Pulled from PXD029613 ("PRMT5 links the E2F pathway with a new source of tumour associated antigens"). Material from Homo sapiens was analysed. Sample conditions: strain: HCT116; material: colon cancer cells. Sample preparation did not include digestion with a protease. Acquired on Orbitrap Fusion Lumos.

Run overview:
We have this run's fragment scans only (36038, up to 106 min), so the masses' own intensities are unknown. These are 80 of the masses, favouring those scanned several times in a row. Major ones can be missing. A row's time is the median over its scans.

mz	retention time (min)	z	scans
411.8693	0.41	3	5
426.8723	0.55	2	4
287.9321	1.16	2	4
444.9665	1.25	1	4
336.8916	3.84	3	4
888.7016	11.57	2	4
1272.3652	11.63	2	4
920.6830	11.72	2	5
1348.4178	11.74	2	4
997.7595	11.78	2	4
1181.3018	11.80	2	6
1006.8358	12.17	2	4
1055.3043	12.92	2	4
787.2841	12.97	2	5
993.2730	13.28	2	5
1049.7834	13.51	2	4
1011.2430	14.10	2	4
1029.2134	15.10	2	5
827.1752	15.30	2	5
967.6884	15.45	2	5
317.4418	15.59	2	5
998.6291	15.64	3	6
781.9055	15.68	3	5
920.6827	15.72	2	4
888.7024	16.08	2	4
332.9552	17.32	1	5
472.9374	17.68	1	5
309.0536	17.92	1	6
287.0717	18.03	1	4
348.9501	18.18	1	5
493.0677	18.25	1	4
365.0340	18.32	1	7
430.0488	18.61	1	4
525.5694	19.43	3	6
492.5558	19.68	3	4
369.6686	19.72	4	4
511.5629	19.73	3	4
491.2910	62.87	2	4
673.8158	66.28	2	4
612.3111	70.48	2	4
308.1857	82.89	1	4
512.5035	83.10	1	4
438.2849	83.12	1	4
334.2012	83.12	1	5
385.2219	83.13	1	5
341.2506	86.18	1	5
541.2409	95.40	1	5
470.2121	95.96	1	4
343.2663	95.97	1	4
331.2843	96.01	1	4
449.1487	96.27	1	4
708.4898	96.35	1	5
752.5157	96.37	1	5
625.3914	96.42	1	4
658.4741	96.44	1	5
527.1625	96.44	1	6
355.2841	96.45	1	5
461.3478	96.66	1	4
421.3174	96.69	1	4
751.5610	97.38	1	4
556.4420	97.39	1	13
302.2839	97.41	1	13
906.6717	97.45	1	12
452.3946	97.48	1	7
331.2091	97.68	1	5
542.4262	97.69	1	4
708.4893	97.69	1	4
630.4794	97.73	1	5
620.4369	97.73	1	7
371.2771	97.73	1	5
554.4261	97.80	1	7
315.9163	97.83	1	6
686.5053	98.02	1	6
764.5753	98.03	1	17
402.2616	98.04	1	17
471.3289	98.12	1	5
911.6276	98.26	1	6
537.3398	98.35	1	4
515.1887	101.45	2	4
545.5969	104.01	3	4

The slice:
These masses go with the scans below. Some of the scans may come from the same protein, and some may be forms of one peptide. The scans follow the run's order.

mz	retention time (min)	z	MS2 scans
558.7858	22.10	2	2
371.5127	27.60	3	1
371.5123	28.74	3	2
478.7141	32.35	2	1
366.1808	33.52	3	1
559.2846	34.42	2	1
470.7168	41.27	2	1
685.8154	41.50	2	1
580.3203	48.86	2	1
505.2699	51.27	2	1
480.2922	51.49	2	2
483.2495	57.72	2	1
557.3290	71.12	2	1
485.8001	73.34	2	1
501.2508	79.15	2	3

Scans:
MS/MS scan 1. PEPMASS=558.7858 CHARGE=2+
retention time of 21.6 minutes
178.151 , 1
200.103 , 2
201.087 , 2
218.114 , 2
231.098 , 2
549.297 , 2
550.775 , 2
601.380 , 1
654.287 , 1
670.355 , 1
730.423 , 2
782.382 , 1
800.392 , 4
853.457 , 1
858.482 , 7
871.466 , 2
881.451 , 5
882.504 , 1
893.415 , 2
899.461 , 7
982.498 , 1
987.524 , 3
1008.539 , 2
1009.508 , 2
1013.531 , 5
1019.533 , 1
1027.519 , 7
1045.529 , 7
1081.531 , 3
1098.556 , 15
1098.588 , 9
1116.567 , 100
Possible identities:
1. EEQERKVQA (99%)
Source protein: mRNA export factor GLE1 (GLE1, Q53GS7)
Fragment ions:
* 218.114 = y2+
* 601.380 = y5+
* 730.423 = y6+
* 858.482 = y7+
* 987.524 = y8+
* 800.392 = b6+
* 899.461 = b7+
* 1027.519 = b8+
* 200.103 = y2-H2O+
* 201.087 = y2-NH3+
* 654.287 = b5-H2O+
* 782.382 = b6-H2O+
* 881.451 = b7-H2O+
* 1009.508 = b8-H2O+
* 231.098 = a2+
* 871.466 = a7+
* 1116.567 = precursor+

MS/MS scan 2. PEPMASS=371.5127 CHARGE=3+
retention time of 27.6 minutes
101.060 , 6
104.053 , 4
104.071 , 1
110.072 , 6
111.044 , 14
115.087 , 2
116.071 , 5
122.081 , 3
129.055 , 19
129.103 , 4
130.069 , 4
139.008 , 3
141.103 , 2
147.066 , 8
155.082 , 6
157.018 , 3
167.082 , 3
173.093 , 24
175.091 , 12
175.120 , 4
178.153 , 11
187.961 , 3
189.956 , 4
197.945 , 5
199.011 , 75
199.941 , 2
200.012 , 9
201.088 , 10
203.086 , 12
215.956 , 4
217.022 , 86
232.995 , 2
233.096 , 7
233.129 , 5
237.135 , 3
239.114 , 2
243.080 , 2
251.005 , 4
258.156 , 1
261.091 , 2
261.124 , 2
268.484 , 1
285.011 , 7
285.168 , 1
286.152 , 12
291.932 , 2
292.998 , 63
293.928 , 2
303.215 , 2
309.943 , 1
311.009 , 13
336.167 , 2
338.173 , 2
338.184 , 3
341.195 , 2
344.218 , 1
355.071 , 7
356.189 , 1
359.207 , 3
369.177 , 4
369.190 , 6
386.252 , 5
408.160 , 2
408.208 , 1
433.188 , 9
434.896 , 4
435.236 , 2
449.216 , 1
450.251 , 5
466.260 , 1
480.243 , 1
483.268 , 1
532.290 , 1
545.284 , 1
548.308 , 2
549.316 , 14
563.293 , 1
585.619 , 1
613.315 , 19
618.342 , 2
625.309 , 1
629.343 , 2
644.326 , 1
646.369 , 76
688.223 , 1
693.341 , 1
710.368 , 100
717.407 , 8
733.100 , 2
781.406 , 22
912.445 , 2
Possible identities:
1. AEMAPYM[Oxidation]KR (99%)
Source protein: Integrator complex subunit 1 (INTS1, Q8N201)
Fragment ions:
* 175.120 = y1+
* 303.215 = y2+
* 450.251 = y3+
* 613.315 = y4+
* 710.368 = y5+
* 781.406 = y6+
* 912.445 = y7+
* 201.088 = b2+
* 386.252 = y3-CH4SO+
* 549.316 = y4-CH4SO+
* 646.369 = y5-CH4SO+
* 693.341 = y5-NH3+
* 717.407 = y6-CH4SO+
* 173.093 = a2+
* 408.160 = int. PYM[Oxidation]
* 104.053 = M immonium

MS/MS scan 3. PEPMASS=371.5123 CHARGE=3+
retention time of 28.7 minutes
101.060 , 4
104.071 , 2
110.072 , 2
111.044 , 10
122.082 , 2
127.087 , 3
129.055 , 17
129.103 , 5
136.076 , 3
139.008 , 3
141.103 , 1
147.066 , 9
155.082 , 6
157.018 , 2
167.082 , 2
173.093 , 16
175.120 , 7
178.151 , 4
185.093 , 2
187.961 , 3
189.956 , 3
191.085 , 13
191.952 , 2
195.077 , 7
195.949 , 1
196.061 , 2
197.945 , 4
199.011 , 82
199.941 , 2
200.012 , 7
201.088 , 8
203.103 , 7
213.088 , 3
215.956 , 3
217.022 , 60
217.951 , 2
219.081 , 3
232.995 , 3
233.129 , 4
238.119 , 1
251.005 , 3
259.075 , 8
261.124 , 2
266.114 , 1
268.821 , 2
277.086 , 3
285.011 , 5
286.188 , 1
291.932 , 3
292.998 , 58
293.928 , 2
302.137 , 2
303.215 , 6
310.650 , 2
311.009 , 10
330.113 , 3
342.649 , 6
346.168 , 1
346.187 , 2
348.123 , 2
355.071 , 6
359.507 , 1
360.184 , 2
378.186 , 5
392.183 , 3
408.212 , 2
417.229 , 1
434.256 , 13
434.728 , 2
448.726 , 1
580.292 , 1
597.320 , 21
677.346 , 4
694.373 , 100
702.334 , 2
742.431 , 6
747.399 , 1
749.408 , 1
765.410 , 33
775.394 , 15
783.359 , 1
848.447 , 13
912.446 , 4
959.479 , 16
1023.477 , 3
Same precursor as scan 2. A modification may sit on another residue here, which would move the fragments between the two sites. Shared peaks include that scan's b2+, y1+, y2+ and y7+.
Possible identities:
1. AEM[Oxidation]APYMKR (99%)
Source protein: Integrator complex subunit 1 (INTS1, Q8N201)
Fragment ions:
* 175.120 = y1+
* 303.215 = y2+
* 434.256 = y3+
* 597.320 = y4+
* 694.373 = y5+
* 765.410 = y6+
* 912.446 = y7+
* 201.088 = b2+
* 348.123 = b3+
* 286.188 = y2-NH3+
* 417.229 = y3-NH3+
* 580.292 = y4-NH3+
* 677.346 = y5-NH3+
* 848.447 = y7-CH4SO+
* 1023.477 = y8-H2O+
* 330.113 = b3-H2O+
* 173.093 = a2+
* 136.076 = Y immonium

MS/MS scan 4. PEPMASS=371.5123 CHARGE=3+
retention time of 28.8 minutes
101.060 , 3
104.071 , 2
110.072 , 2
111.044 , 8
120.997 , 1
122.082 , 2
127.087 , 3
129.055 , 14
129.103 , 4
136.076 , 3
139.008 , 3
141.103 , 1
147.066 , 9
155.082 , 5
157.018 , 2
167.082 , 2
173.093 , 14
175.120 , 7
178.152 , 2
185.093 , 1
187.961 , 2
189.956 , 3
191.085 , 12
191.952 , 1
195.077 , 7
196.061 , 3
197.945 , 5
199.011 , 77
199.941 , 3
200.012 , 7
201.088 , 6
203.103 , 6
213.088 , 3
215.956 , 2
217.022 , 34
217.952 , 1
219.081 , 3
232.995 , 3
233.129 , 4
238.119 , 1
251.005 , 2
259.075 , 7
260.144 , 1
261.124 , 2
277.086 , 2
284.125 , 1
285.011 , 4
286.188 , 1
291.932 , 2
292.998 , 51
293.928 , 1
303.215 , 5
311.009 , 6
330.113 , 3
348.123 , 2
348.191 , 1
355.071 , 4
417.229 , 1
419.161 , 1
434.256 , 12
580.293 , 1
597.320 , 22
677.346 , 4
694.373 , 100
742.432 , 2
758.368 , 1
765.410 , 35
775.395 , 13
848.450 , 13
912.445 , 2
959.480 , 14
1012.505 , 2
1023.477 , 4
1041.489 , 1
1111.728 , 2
Same precursor as scan 3 and at about the same time. Recurring here: scan 3's b3+, y1+, y2+, y3+, y4+, y5+, y6+ and y7+.
Possible identities:
1. AEM[Oxidation]APYMKR (99%)
Source protein: Integrator complex subunit 1 (INTS1, Q8N201)
Fragment ions:
* 175.120 = y1+
* 303.215 = y2+
* 434.256 = y3+
* 597.320 = y4+
* 694.373 = y5+
* 765.410 = y6+
* 912.445 = y7+
* 1041.489 = y8+
* 201.088 = b2+
* 348.123 = b3+
* 419.161 = b4+
* 286.188 = y2-NH3+
* 417.229 = y3-NH3+
* 580.293 = y4-NH3+
* 677.346 = y5-NH3+
* 848.450 = y7-CH4SO+
* 1023.477 = y8-H2O+
* 284.125 = b3-CH4SO+
* 330.113 = b3-H2O+
* 173.093 = a2+
* 136.076 = Y immonium

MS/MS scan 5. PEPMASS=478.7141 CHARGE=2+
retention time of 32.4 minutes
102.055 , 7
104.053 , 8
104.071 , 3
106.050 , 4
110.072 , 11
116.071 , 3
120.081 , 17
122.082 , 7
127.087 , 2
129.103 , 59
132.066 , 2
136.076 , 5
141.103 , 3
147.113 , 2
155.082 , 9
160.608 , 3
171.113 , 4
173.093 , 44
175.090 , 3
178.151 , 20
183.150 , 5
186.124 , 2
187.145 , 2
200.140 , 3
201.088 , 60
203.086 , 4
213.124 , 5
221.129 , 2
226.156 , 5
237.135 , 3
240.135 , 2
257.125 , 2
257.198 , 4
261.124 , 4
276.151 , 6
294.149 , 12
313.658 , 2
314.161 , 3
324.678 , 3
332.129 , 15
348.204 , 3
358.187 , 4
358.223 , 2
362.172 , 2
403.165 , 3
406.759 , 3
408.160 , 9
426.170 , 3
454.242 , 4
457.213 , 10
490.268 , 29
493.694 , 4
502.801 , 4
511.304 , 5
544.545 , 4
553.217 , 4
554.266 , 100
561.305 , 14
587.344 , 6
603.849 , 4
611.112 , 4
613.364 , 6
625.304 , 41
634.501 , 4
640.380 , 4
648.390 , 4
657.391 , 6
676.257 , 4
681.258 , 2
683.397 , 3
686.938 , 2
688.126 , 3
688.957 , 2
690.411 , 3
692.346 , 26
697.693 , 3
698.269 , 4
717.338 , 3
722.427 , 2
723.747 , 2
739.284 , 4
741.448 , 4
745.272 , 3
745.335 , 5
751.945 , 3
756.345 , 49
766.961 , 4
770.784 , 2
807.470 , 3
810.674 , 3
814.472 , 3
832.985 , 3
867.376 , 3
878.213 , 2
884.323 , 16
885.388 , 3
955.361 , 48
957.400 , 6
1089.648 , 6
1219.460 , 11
Against scan 3, the neutral mass is about 156.10 Da lighter. The peaks in common include that scan's b2+. Shifted by that mass: scan 3's y2+ to 147.113 (y1+ here), y7+ to 756.345 (y6+ here).
Possible identities:
1. AEMAPYM[Oxidation]K (99%)
Source protein: Integrator complex subunit 1 (INTS1, Q8N201)
Fragment ions:
* 147.113 = y1+
* 294.149 = y2+
* 457.213 = y3+
* 554.266 = y4+
* 625.304 = y5+
* 756.345 = y6+
* 885.388 = y7+
* 201.088 = b2+
* 332.129 = b3+
* 403.165 = b4+
* 129.103 = y1-H2O+
* 490.268 = y4-CH4SO+
* 561.305 = y5-CH4SO+
* 692.346 = y6-CH4SO+
* 867.376 = y7-H2O+
* 173.093 = a2+
* 408.160 = int. PYM[Oxidation]
* 102.055 = E immonium
* 104.053 = M immonium
* 136.076 = Y immonium

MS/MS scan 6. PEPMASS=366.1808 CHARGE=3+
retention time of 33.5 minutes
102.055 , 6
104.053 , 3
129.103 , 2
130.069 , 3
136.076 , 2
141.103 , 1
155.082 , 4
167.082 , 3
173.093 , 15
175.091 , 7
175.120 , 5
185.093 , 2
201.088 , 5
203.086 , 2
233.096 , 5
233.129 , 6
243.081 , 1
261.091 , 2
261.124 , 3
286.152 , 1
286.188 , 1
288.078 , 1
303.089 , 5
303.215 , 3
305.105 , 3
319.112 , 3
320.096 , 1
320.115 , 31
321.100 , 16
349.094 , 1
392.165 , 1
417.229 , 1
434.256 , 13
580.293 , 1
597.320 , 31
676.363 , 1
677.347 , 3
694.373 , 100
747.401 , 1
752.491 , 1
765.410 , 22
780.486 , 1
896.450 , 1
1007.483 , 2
Relative to scan 3, this peptide measures about 15.99 Da lighter. Shared peaks include that scan's b2+, y1+, y2+, y3+, y4+, y5+ and y6+. Shifted by that mass: scan 3's y7+ to 896.450.
Possible identities:
1. AEMAPYMKR (99%)
Source protein: Integrator complex subunit 1 (INTS1, Q8N201)
Fragment ions:
* 175.120 = y1+
* 303.215 = y2+
* 434.256 = y3+
* 597.320 = y4+
* 694.373 = y5+
* 765.410 = y6+
* 896.450 = y7+
* 201.088 = b2+
* 286.188 = y2-NH3+
* 417.229 = y3-NH3+
* 580.293 = y4-NH3+
* 677.347 = y5-NH3+
* 1007.483 = y8-H2O+
* 173.093 = a2+
* 175.091 = int. MA-CO
* 203.086 = int. MA
* 233.096 = int. EM-CO
* 233.129 = int. PY-CO
* 243.081 = int. EM-H2O
* 261.091 = int. EM
* 261.124 = int. PY
* 392.165 = int. PYM
* 102.055 = E immonium
* 104.053 = M immonium
* 136.076 = Y immonium

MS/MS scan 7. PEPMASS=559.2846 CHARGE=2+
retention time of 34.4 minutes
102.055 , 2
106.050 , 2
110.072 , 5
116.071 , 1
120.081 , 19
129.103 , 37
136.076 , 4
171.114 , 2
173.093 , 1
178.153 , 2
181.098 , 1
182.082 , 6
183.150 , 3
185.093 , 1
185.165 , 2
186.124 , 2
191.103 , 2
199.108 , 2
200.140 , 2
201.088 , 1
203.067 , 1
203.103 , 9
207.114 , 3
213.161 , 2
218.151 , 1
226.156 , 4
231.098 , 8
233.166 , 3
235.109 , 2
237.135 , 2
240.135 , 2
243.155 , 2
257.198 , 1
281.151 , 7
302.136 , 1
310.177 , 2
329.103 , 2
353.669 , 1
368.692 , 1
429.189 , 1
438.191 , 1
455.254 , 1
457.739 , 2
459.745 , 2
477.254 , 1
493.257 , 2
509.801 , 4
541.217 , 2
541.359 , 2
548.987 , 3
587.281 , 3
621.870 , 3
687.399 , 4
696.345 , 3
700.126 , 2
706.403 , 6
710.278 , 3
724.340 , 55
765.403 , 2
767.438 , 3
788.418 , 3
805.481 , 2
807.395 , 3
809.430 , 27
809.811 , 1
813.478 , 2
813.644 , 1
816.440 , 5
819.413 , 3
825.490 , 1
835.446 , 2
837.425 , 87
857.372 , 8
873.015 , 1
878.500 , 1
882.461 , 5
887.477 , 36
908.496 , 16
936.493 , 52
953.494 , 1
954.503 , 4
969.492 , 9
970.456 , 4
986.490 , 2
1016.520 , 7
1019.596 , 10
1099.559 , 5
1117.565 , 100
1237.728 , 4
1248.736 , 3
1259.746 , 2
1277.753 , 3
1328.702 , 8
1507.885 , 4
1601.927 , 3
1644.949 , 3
Possible identities:
1. TEAERHLVY (99%)
Source protein: N-lysine methyltransferase SETD6 (SETD6, Q8TBK2)
Fragment ions:
* 182.082 = y1+
* 281.151 = y2+
* 687.399 = y5+
* 816.440 = y6+
* 887.477 = y7+
* 1016.520 = y8+
* 231.098 = b2+
* 302.136 = b3+
* 587.281 = b5+
* 724.340 = b6+
* 837.425 = b7+
* 936.493 = b8+
* 353.669 = b6-H2O++
* 819.413 = b7-H2O+
* 459.745 = b8-H2O++
* 203.103 = a2+
* 696.345 = a6+
* 809.430 = a7+
* 908.496 = a8+
* 1117.565 = precursor+
* 173.093 = int. EA-CO
* 185.165 = int. LV-CO
* 201.088 = int. EA
* 213.161 = int. LV
* 102.055 = E immonium
* 110.072 = H immonium
* 136.076 = Y immonium

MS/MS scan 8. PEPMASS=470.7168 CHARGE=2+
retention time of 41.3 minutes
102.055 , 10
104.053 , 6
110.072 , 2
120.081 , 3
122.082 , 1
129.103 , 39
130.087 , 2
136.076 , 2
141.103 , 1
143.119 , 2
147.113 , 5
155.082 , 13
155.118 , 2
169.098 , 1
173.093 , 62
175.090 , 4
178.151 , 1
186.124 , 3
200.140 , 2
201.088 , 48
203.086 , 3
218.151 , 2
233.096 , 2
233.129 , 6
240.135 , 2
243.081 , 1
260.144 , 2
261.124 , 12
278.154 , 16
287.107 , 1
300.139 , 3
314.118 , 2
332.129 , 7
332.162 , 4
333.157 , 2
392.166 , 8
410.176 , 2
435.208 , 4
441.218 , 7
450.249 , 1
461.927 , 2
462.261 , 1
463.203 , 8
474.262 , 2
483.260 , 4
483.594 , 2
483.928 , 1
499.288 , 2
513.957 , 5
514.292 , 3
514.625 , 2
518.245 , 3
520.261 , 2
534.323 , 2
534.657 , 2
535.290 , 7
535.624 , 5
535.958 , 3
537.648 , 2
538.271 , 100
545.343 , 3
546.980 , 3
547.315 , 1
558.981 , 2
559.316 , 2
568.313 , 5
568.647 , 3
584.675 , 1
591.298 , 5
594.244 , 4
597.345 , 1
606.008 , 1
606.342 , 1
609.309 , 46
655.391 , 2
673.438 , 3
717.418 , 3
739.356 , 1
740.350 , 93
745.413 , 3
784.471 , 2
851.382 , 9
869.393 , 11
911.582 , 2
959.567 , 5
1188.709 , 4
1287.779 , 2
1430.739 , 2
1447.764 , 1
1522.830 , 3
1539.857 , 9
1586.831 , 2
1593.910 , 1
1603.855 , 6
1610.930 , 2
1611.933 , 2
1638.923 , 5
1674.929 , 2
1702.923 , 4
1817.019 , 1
Against scan 5, the neutral mass is about 15.99 Da lighter. Shared peaks include scan 5's b2+, b3+ and y1+. Shifted by that mass: that scan's y2+ to 278.154, y3+ to 441.218, y4+ to 538.271, y5+ to 609.309, y6+ to 740.350.
Possible identities:
1. AEMAPYMK (99%)
Source protein: Integrator complex subunit 1 (INTS1, Q8N201)
Fragment ions:
* 147.113 = y1+
* 278.154 = y2+
* 441.218 = y3+
* 538.271 = y4+
* 609.309 = y5+
* 740.350 = y6+
* 869.393 = y7+
* 201.088 = b2+
* 332.129 = b3+
* 129.103 = y1-H2O+
* 130.087 = y1-NH3+
* 260.144 = y2-H2O+
* 261.124 = y2-NH3+
* 520.261 = y4-H2O+
* 851.382 = y7-H2O+
* 314.118 = b3-H2O+
* 173.093 = a2+
* 141.103 = int. AP-CO
* 169.098 = int. AP
* 175.090 = int. MA-CO
* 203.086 = int. MA
* 300.139 = int. MAP
* 332.162 = int. APY
* 392.166 = int. PYM
* 463.203 = int. MAPY
* 102.055 = E immonium
* 104.053 = M immonium
* 136.076 = Y immonium

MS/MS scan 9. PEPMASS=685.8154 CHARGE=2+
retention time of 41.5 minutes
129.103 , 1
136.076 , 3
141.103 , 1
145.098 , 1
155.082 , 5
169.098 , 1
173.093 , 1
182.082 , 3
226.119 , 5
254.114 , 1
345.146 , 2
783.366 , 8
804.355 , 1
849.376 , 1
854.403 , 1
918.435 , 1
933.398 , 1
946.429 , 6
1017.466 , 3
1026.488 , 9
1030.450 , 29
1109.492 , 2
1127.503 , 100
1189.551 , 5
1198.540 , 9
Possible identities:
1. ATAPPERTSDYY (99%)
Source protein: Piercer of microtubule wall 1 protein (PIERCE1, Q5BN46)
Fragment ions:
* 182.082 = y1+
* 345.146 = y2+
* 804.355 = y6+
* 933.398 = y7+
* 1030.450 = y8+
* 1127.503 = y9+
* 1198.540 = y10+
* 173.093 = b2+
* 1026.488 = b10+
* 1189.551 = b11+
* 1109.492 = y9-H2O+
* 155.082 = b2-H2O+
* 226.119 = b3-H2O+
* 145.098 = a2+
* 141.103 = int. AP-CO
* 169.098 = int. AP
* 136.076 = Y immonium

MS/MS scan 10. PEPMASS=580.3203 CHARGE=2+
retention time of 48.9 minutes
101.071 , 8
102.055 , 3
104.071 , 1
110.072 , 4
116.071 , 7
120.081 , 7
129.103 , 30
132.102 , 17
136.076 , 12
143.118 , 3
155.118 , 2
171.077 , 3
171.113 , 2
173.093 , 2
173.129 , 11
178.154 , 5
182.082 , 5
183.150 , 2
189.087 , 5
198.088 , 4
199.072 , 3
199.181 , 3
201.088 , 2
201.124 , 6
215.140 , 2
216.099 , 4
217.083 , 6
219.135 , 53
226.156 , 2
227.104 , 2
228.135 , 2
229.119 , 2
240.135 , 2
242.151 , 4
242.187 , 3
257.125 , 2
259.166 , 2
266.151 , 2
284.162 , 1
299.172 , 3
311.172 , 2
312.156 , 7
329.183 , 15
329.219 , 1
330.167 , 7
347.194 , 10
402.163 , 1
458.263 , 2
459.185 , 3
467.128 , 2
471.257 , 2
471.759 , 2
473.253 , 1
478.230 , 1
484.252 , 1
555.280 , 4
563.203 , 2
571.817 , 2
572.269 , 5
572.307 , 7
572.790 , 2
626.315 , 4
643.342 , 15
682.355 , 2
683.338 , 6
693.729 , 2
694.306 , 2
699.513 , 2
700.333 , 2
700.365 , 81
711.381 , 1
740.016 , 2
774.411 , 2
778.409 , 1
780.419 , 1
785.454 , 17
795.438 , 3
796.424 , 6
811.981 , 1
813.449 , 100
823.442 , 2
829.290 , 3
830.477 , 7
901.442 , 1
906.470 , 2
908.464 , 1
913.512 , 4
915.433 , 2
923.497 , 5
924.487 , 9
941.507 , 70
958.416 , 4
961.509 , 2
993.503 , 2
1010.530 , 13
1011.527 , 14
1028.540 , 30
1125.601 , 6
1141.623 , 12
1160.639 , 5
Possible identities:
1. KLSENAGIQSL (99%)
Source protein: Ankycorbin (RAI14, Q9P0K7)
Fragment ions:
* 132.102 = y1+
* 219.135 = y2+
* 347.194 = y3+
* 242.187 = b2+
* 329.219 = b3+
* 458.263 = b4+
* 572.307 = b5+
* 643.342 = b6+
* 700.365 = b7+
* 813.449 = b8+
* 941.507 = b9+
* 471.257 = b9++
* 1028.540 = b10+
* 201.124 = y2-H2O+
* 329.183 = y3-H2O+
* 330.167 = y3-NH3+
* 555.280 = b5-NH3+
* 626.315 = b6-NH3+
* 682.355 = b7-H2O+
* 683.338 = b7-NH3+
* 795.438 = b8-H2O+
* 796.424 = b8-NH3+
* 923.497 = b9-H2O+
* 924.487 = b9-NH3+
* 1010.530 = b10-H2O+
* 785.454 = a8+
* 913.512 = a9+
* 143.118 = int. GI-CO
* 171.113 = int. GI
* 189.087 = int. SE-CO
* 198.088 = int. QS-H2O
* 199.072 = int. SE-H2O
* 216.099 = int. QS
* 217.083 = int. SE
* 242.151 = int. IQ
* 299.172 = int. GIQ
* 402.163 = int. SENA
* 101.071 = Q immonium
* 102.055 = E immonium
* 1011.527 = b10-H2O+ iso1

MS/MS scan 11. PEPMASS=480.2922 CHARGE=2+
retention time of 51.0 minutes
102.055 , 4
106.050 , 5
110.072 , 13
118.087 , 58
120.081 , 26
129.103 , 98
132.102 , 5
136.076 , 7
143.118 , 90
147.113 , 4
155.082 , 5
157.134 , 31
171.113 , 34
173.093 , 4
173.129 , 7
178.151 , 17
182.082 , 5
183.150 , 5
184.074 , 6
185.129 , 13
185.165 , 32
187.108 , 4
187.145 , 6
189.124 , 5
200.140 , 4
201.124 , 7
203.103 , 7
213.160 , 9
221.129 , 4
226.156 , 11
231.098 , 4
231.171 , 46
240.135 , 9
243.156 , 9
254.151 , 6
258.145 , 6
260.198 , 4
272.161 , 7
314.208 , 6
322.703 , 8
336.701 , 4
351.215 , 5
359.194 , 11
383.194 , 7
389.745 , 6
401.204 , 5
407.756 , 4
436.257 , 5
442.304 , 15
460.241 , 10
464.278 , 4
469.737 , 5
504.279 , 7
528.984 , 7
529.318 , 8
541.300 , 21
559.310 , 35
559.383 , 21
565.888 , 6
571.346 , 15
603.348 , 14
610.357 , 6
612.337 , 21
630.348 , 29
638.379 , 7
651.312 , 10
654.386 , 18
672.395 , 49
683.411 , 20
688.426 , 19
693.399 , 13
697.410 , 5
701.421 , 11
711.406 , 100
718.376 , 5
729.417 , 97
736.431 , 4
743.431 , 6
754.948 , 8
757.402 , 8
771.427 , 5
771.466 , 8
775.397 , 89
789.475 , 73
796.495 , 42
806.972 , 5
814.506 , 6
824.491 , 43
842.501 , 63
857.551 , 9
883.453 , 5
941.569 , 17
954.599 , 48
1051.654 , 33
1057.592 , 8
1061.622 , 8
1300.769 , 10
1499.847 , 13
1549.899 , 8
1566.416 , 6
Possible identities:
1. GLTEKTVLV (99%)
Source protein: Chromosome-associated kinesin KIF4A (KIF4A, O95239) (or a close relative)
Fragment ions:
* 118.087 = y1+
* 231.171 = y2+
* 559.383 = y5+
* 688.426 = y6+
* 789.475 = y7+
* 171.113 = b2+
* 272.161 = b3+
* 401.204 = b4+
* 630.348 = b6+
* 729.417 = b7+
* 842.501 = b8+
* 213.160 = y2-H2O+
* 771.466 = y7-H2O+
* 254.151 = b3-H2O+
* 383.194 = b4-H2O+
* 612.337 = b6-H2O+
* 711.406 = b7-H2O+
* 824.491 = b8-H2O+
* 143.118 = a2+
* 701.421 = a7+
* 814.506 = a8+
* 173.129 = int. TV-CO
* 201.124 = int. TV
* 203.103 = int. TE-CO
* 231.098 = int. TE
* 240.135 = int. EK-H2O
* 258.145 = int. EK
* 314.208 = int. TVL
* 359.194 = int. TEK
* 442.304 = int. KTVL
* 460.241 = int. TEKT
* 102.055 = E immonium

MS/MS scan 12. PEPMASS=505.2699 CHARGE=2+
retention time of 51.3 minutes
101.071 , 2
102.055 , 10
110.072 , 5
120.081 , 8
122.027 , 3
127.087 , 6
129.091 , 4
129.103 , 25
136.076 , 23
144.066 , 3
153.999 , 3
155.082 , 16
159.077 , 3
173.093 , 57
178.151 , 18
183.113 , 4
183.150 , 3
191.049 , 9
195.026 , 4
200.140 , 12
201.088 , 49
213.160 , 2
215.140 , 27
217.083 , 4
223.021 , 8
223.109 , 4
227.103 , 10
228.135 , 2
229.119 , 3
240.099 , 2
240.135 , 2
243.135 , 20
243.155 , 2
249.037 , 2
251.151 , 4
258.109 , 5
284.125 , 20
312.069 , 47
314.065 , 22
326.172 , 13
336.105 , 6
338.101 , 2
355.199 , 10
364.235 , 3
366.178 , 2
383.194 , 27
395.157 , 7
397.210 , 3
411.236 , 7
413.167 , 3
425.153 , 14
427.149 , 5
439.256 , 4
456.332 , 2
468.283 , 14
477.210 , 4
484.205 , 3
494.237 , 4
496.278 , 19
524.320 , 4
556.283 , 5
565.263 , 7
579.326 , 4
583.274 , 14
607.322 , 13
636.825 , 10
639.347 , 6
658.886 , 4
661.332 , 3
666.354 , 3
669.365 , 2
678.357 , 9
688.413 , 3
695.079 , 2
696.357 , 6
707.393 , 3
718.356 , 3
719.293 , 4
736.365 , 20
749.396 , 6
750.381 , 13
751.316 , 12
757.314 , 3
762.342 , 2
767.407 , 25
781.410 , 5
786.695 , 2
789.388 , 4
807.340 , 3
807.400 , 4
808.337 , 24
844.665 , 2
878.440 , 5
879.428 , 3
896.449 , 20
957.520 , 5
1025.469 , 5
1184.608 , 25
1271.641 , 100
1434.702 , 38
Possible identities:
1. LEQDLHLAA (99%)
Source protein: Cerebellar degeneration-related protein 2-like (CDR2L, Q86X02)
Fragment ions:
* 411.236 = y4+
* 524.320 = y5+
* 639.347 = y6+
* 767.407 = y7+
* 896.449 = y8+
* 243.135 = b2+
* 736.365 = b6+
* 749.396 = y7-H2O+
* 750.381 = y7-NH3+
* 878.440 = y8-H2O+
* 879.428 = y8-NH3+
* 718.356 = b6-H2O+
* 215.140 = a2+
* 101.071 = Q immonium
* 102.055 = E immonium
* 110.072 = H immonium

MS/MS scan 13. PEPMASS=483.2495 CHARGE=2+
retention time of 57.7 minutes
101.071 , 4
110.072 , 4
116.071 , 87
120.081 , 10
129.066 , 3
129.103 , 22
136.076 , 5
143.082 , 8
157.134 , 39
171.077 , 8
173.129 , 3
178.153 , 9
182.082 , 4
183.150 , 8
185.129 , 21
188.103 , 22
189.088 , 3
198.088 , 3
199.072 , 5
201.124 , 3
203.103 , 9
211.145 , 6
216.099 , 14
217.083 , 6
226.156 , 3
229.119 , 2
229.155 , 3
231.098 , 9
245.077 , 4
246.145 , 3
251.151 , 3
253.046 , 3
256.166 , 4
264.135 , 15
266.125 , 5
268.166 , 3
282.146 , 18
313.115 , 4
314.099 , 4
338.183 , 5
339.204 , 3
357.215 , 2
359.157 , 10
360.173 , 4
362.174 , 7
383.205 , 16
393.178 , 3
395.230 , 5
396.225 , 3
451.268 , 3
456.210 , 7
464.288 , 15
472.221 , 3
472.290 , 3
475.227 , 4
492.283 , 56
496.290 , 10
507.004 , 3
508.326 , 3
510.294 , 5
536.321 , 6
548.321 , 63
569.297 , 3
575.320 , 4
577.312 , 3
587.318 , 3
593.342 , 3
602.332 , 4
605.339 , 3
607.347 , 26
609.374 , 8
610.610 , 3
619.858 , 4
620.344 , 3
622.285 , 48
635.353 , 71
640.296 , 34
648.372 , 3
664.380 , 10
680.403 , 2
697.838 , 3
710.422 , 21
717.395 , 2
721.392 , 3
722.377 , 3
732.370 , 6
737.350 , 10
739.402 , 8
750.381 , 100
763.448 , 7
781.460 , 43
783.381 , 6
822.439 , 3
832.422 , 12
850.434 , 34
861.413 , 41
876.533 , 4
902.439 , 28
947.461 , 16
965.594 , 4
Possible identities:
1. TEQPPSPLP (99%)
Source protein: Transmembrane protein 131 (TMEM131, Q92545)
Fragment ions:
* 116.071 = y1+
* 229.155 = y2+
* 510.294 = y5+
* 607.347 = y6+
* 231.098 = b2+
* 359.157 = b3+
* 456.210 = b4+
* 640.296 = b6+
* 737.350 = b7+
* 850.434 = b8+
* 211.145 = y2-H2O+
* 395.230 = y4-H2O+
* 492.283 = y5-H2O+
* 717.395 = y7-H2O+
* 622.285 = b6-H2O+
* 832.422 = b8-H2O+
* 203.103 = a2+
* 822.439 = a8+
* 264.135 = int. PPS-H2O
* 282.146 = int. PPS
* 101.071 = Q immonium
Likely co-fragmented peptide: NTDSPLRY [z=2] - y1+ 182.082, b2+ 216.099, y2+ 338.183, y3+ 451.268, y4+ 548.321, y5+ 635.353, y6+ 750.381

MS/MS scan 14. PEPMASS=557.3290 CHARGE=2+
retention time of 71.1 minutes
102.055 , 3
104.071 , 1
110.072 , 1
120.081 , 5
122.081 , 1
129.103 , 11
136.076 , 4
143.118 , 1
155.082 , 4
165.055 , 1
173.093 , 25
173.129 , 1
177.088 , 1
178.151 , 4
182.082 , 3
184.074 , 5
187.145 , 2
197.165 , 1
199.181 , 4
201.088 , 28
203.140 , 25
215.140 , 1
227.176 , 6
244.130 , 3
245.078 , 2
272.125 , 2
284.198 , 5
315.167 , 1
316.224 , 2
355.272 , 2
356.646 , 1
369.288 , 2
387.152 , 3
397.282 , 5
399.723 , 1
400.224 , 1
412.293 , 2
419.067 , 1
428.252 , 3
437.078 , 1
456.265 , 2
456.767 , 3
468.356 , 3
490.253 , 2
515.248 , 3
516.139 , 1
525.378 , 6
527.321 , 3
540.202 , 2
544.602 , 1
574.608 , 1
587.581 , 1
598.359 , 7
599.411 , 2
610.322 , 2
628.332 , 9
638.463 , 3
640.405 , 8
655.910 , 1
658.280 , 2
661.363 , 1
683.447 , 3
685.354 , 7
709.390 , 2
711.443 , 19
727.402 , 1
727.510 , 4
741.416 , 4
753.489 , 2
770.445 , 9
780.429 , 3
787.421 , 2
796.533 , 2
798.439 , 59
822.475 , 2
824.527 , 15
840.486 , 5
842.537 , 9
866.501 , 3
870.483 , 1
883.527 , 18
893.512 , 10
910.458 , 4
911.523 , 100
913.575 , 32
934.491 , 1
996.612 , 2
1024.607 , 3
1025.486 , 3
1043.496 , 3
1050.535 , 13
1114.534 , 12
Possible identities:
1. AEADKIGLLLA (99%)
Source protein: Metalloendopeptidase OMA1, mitochondrial (OMA1, Q96E52)
Fragment ions:
* 203.140 = y2+
* 316.224 = y3+
* 599.411 = y6+
* 727.510 = y7+
* 842.537 = y8+
* 913.575 = y9+
* 201.088 = b2+
* 272.125 = b3+
* 387.152 = b4+
* 515.248 = b5+
* 628.332 = b6+
* 685.354 = b7+
* 798.439 = b8+
* 399.723 = b8++
* 911.523 = b9+
* 456.265 = b9++
* 1024.607 = b10+
* 824.527 = y8-H2O+
* 610.322 = b6-H2O+
* 780.429 = b8-H2O+
* 893.512 = b9-H2O+
* 173.093 = a2+
* 244.130 = a3+
* 770.445 = a8+
* 883.527 = a9+
* 996.612 = a10+
* 199.181 = int. LL-CO
* 227.176 = int. LL
* 284.198 = int. IGL
* 315.167 = int. ADK
* 397.282 = int. IGLL
* 412.293 = int. KIGL
* 428.252 = int. ADKI
* 102.055 = E immonium

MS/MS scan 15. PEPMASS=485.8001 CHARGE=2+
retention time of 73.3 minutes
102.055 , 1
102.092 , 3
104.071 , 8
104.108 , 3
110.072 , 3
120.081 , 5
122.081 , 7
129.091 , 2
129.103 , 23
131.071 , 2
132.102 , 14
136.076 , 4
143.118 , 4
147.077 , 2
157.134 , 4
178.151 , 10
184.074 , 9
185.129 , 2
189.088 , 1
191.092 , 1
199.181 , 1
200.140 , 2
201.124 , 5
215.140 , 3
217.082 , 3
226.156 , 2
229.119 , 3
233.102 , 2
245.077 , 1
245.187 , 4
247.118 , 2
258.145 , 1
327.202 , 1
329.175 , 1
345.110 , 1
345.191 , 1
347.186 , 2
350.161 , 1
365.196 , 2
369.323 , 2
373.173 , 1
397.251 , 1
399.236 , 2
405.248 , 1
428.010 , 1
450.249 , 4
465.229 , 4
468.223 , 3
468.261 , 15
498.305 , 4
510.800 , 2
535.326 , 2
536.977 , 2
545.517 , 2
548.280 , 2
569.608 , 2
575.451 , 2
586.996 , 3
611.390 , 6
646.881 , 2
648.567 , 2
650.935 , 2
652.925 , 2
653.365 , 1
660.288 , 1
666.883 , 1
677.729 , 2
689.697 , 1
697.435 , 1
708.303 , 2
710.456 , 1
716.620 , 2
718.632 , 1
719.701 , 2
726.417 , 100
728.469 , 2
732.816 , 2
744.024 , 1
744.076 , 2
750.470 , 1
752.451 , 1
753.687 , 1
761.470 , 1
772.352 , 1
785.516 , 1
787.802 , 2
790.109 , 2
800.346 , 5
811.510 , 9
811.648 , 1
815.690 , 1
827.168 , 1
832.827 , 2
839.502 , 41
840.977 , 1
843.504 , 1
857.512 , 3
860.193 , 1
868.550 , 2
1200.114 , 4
Possible identities:
1. LERVIDLL (99%)
Source protein: Ataxin-10 (ATXN10, Q9UBB4)
Fragment ions:
* 132.102 = y1+
* 245.187 = y2+
* 728.469 = y6+
* 857.512 = y7+
* 399.236 = b3+
* 498.305 = b4+
* 611.390 = b5+
* 726.417 = b6+
* 839.502 = b7+
* 710.456 = y6-H2O+
* 215.140 = a2+
* 811.510 = a7+
* 201.124 = int. ID-CO
* 229.119 = int. ID
* 102.055 = E immonium

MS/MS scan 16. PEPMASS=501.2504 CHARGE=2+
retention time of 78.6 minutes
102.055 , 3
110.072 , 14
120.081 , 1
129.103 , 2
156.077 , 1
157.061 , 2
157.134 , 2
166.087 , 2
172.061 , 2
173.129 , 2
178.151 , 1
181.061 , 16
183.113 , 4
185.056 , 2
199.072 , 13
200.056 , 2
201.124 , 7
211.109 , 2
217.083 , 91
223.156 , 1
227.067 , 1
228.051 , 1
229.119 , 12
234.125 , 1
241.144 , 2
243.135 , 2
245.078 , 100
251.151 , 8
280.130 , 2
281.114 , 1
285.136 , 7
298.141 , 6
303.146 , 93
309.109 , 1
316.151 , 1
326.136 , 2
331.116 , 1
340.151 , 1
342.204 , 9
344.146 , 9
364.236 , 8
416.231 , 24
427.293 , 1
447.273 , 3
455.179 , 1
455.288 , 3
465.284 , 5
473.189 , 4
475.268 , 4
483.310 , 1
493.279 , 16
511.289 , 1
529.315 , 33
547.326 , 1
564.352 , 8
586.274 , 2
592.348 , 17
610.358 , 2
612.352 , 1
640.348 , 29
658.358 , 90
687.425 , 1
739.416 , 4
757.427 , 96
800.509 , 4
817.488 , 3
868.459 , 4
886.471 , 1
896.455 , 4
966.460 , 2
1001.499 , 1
Possible identities:
1. DEVELIHF (99%)
Source protein: FACT complex subunit SPT16 (SUPT16H, Q9Y5B9)
Fragment ions:
* 166.087 = y1+
* 303.146 = y2+
* 416.231 = y3+
* 529.315 = y4+
* 658.358 = y5+
* 757.427 = y6+
* 886.471 = y7+
* 245.078 = b2+
* 344.146 = b3+
* 473.189 = b4+
* 586.274 = b5+
* 285.136 = y2-H2O+
* 640.348 = y5-H2O+
* 739.416 = y6-H2O+
* 868.459 = y7-H2O+
* 227.067 = b2-H2O+
* 326.136 = b3-H2O+
* 455.179 = b4-H2O+
* 217.083 = a2+
* 316.151 = a3+
* 1001.499 = precursor+
* 201.124 = int. EV-CO
* 211.109 = int. EV-H2O
* 223.156 = int. IH-CO
* 229.119 = int. EV
* 243.135 = int. EL
* 251.151 = int. IH
* 342.204 = int. VEL
* 364.236 = int. LIH
* 455.288 = int. VELI
* 493.279 = int. ELIH
* 102.055 = E immonium
* 110.072 = H immonium
* 120.081 = F immonium

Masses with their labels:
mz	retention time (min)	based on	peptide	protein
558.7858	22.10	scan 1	EEQERKVQA	GLE1
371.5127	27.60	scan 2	AEMAPYM[Oxidation]KR	INTS1
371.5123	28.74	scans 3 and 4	AEM[Oxidation]APYMKR	INTS1
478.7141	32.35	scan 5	AEMAPYM[Oxidation]K	INTS1
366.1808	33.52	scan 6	AEMAPYMKR	INTS1
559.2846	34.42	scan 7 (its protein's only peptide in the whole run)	TEAERHLVY	SETD6 (rests on one peptide)
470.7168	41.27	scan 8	AEMAPYMK	INTS1
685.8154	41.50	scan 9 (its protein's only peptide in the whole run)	ATAPPERTSDYY	PIERCE1 (rests on one peptide)
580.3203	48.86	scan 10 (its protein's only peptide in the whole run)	KLSENAGIQSL	RAI14 (rests on one peptide)
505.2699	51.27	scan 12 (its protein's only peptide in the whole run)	LEQDLHLAA	CDR2L (rests on one peptide)
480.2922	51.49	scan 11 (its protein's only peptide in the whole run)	GLTEKTVLV	KIF4A (or a close relative) (rests on one peptide)
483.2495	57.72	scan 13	TEQPPSPLP	TMEM131
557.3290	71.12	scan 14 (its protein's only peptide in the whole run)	AEADKIGLLLA	OMA1 (rests on one peptide)
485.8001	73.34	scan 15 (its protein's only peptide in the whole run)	LERVIDLL	ATXN10 (rests on one peptide)
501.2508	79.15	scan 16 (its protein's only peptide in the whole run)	DEVELIHF	SUPT16H (rests on one peptide)

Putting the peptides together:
- Scans 2, 3, 4, 5, 6 and 8: 2 peptides of Integrator complex subunit 1 (INTS1, Q8N201). These scans cover residues 2045-2053 of its 2190 residues.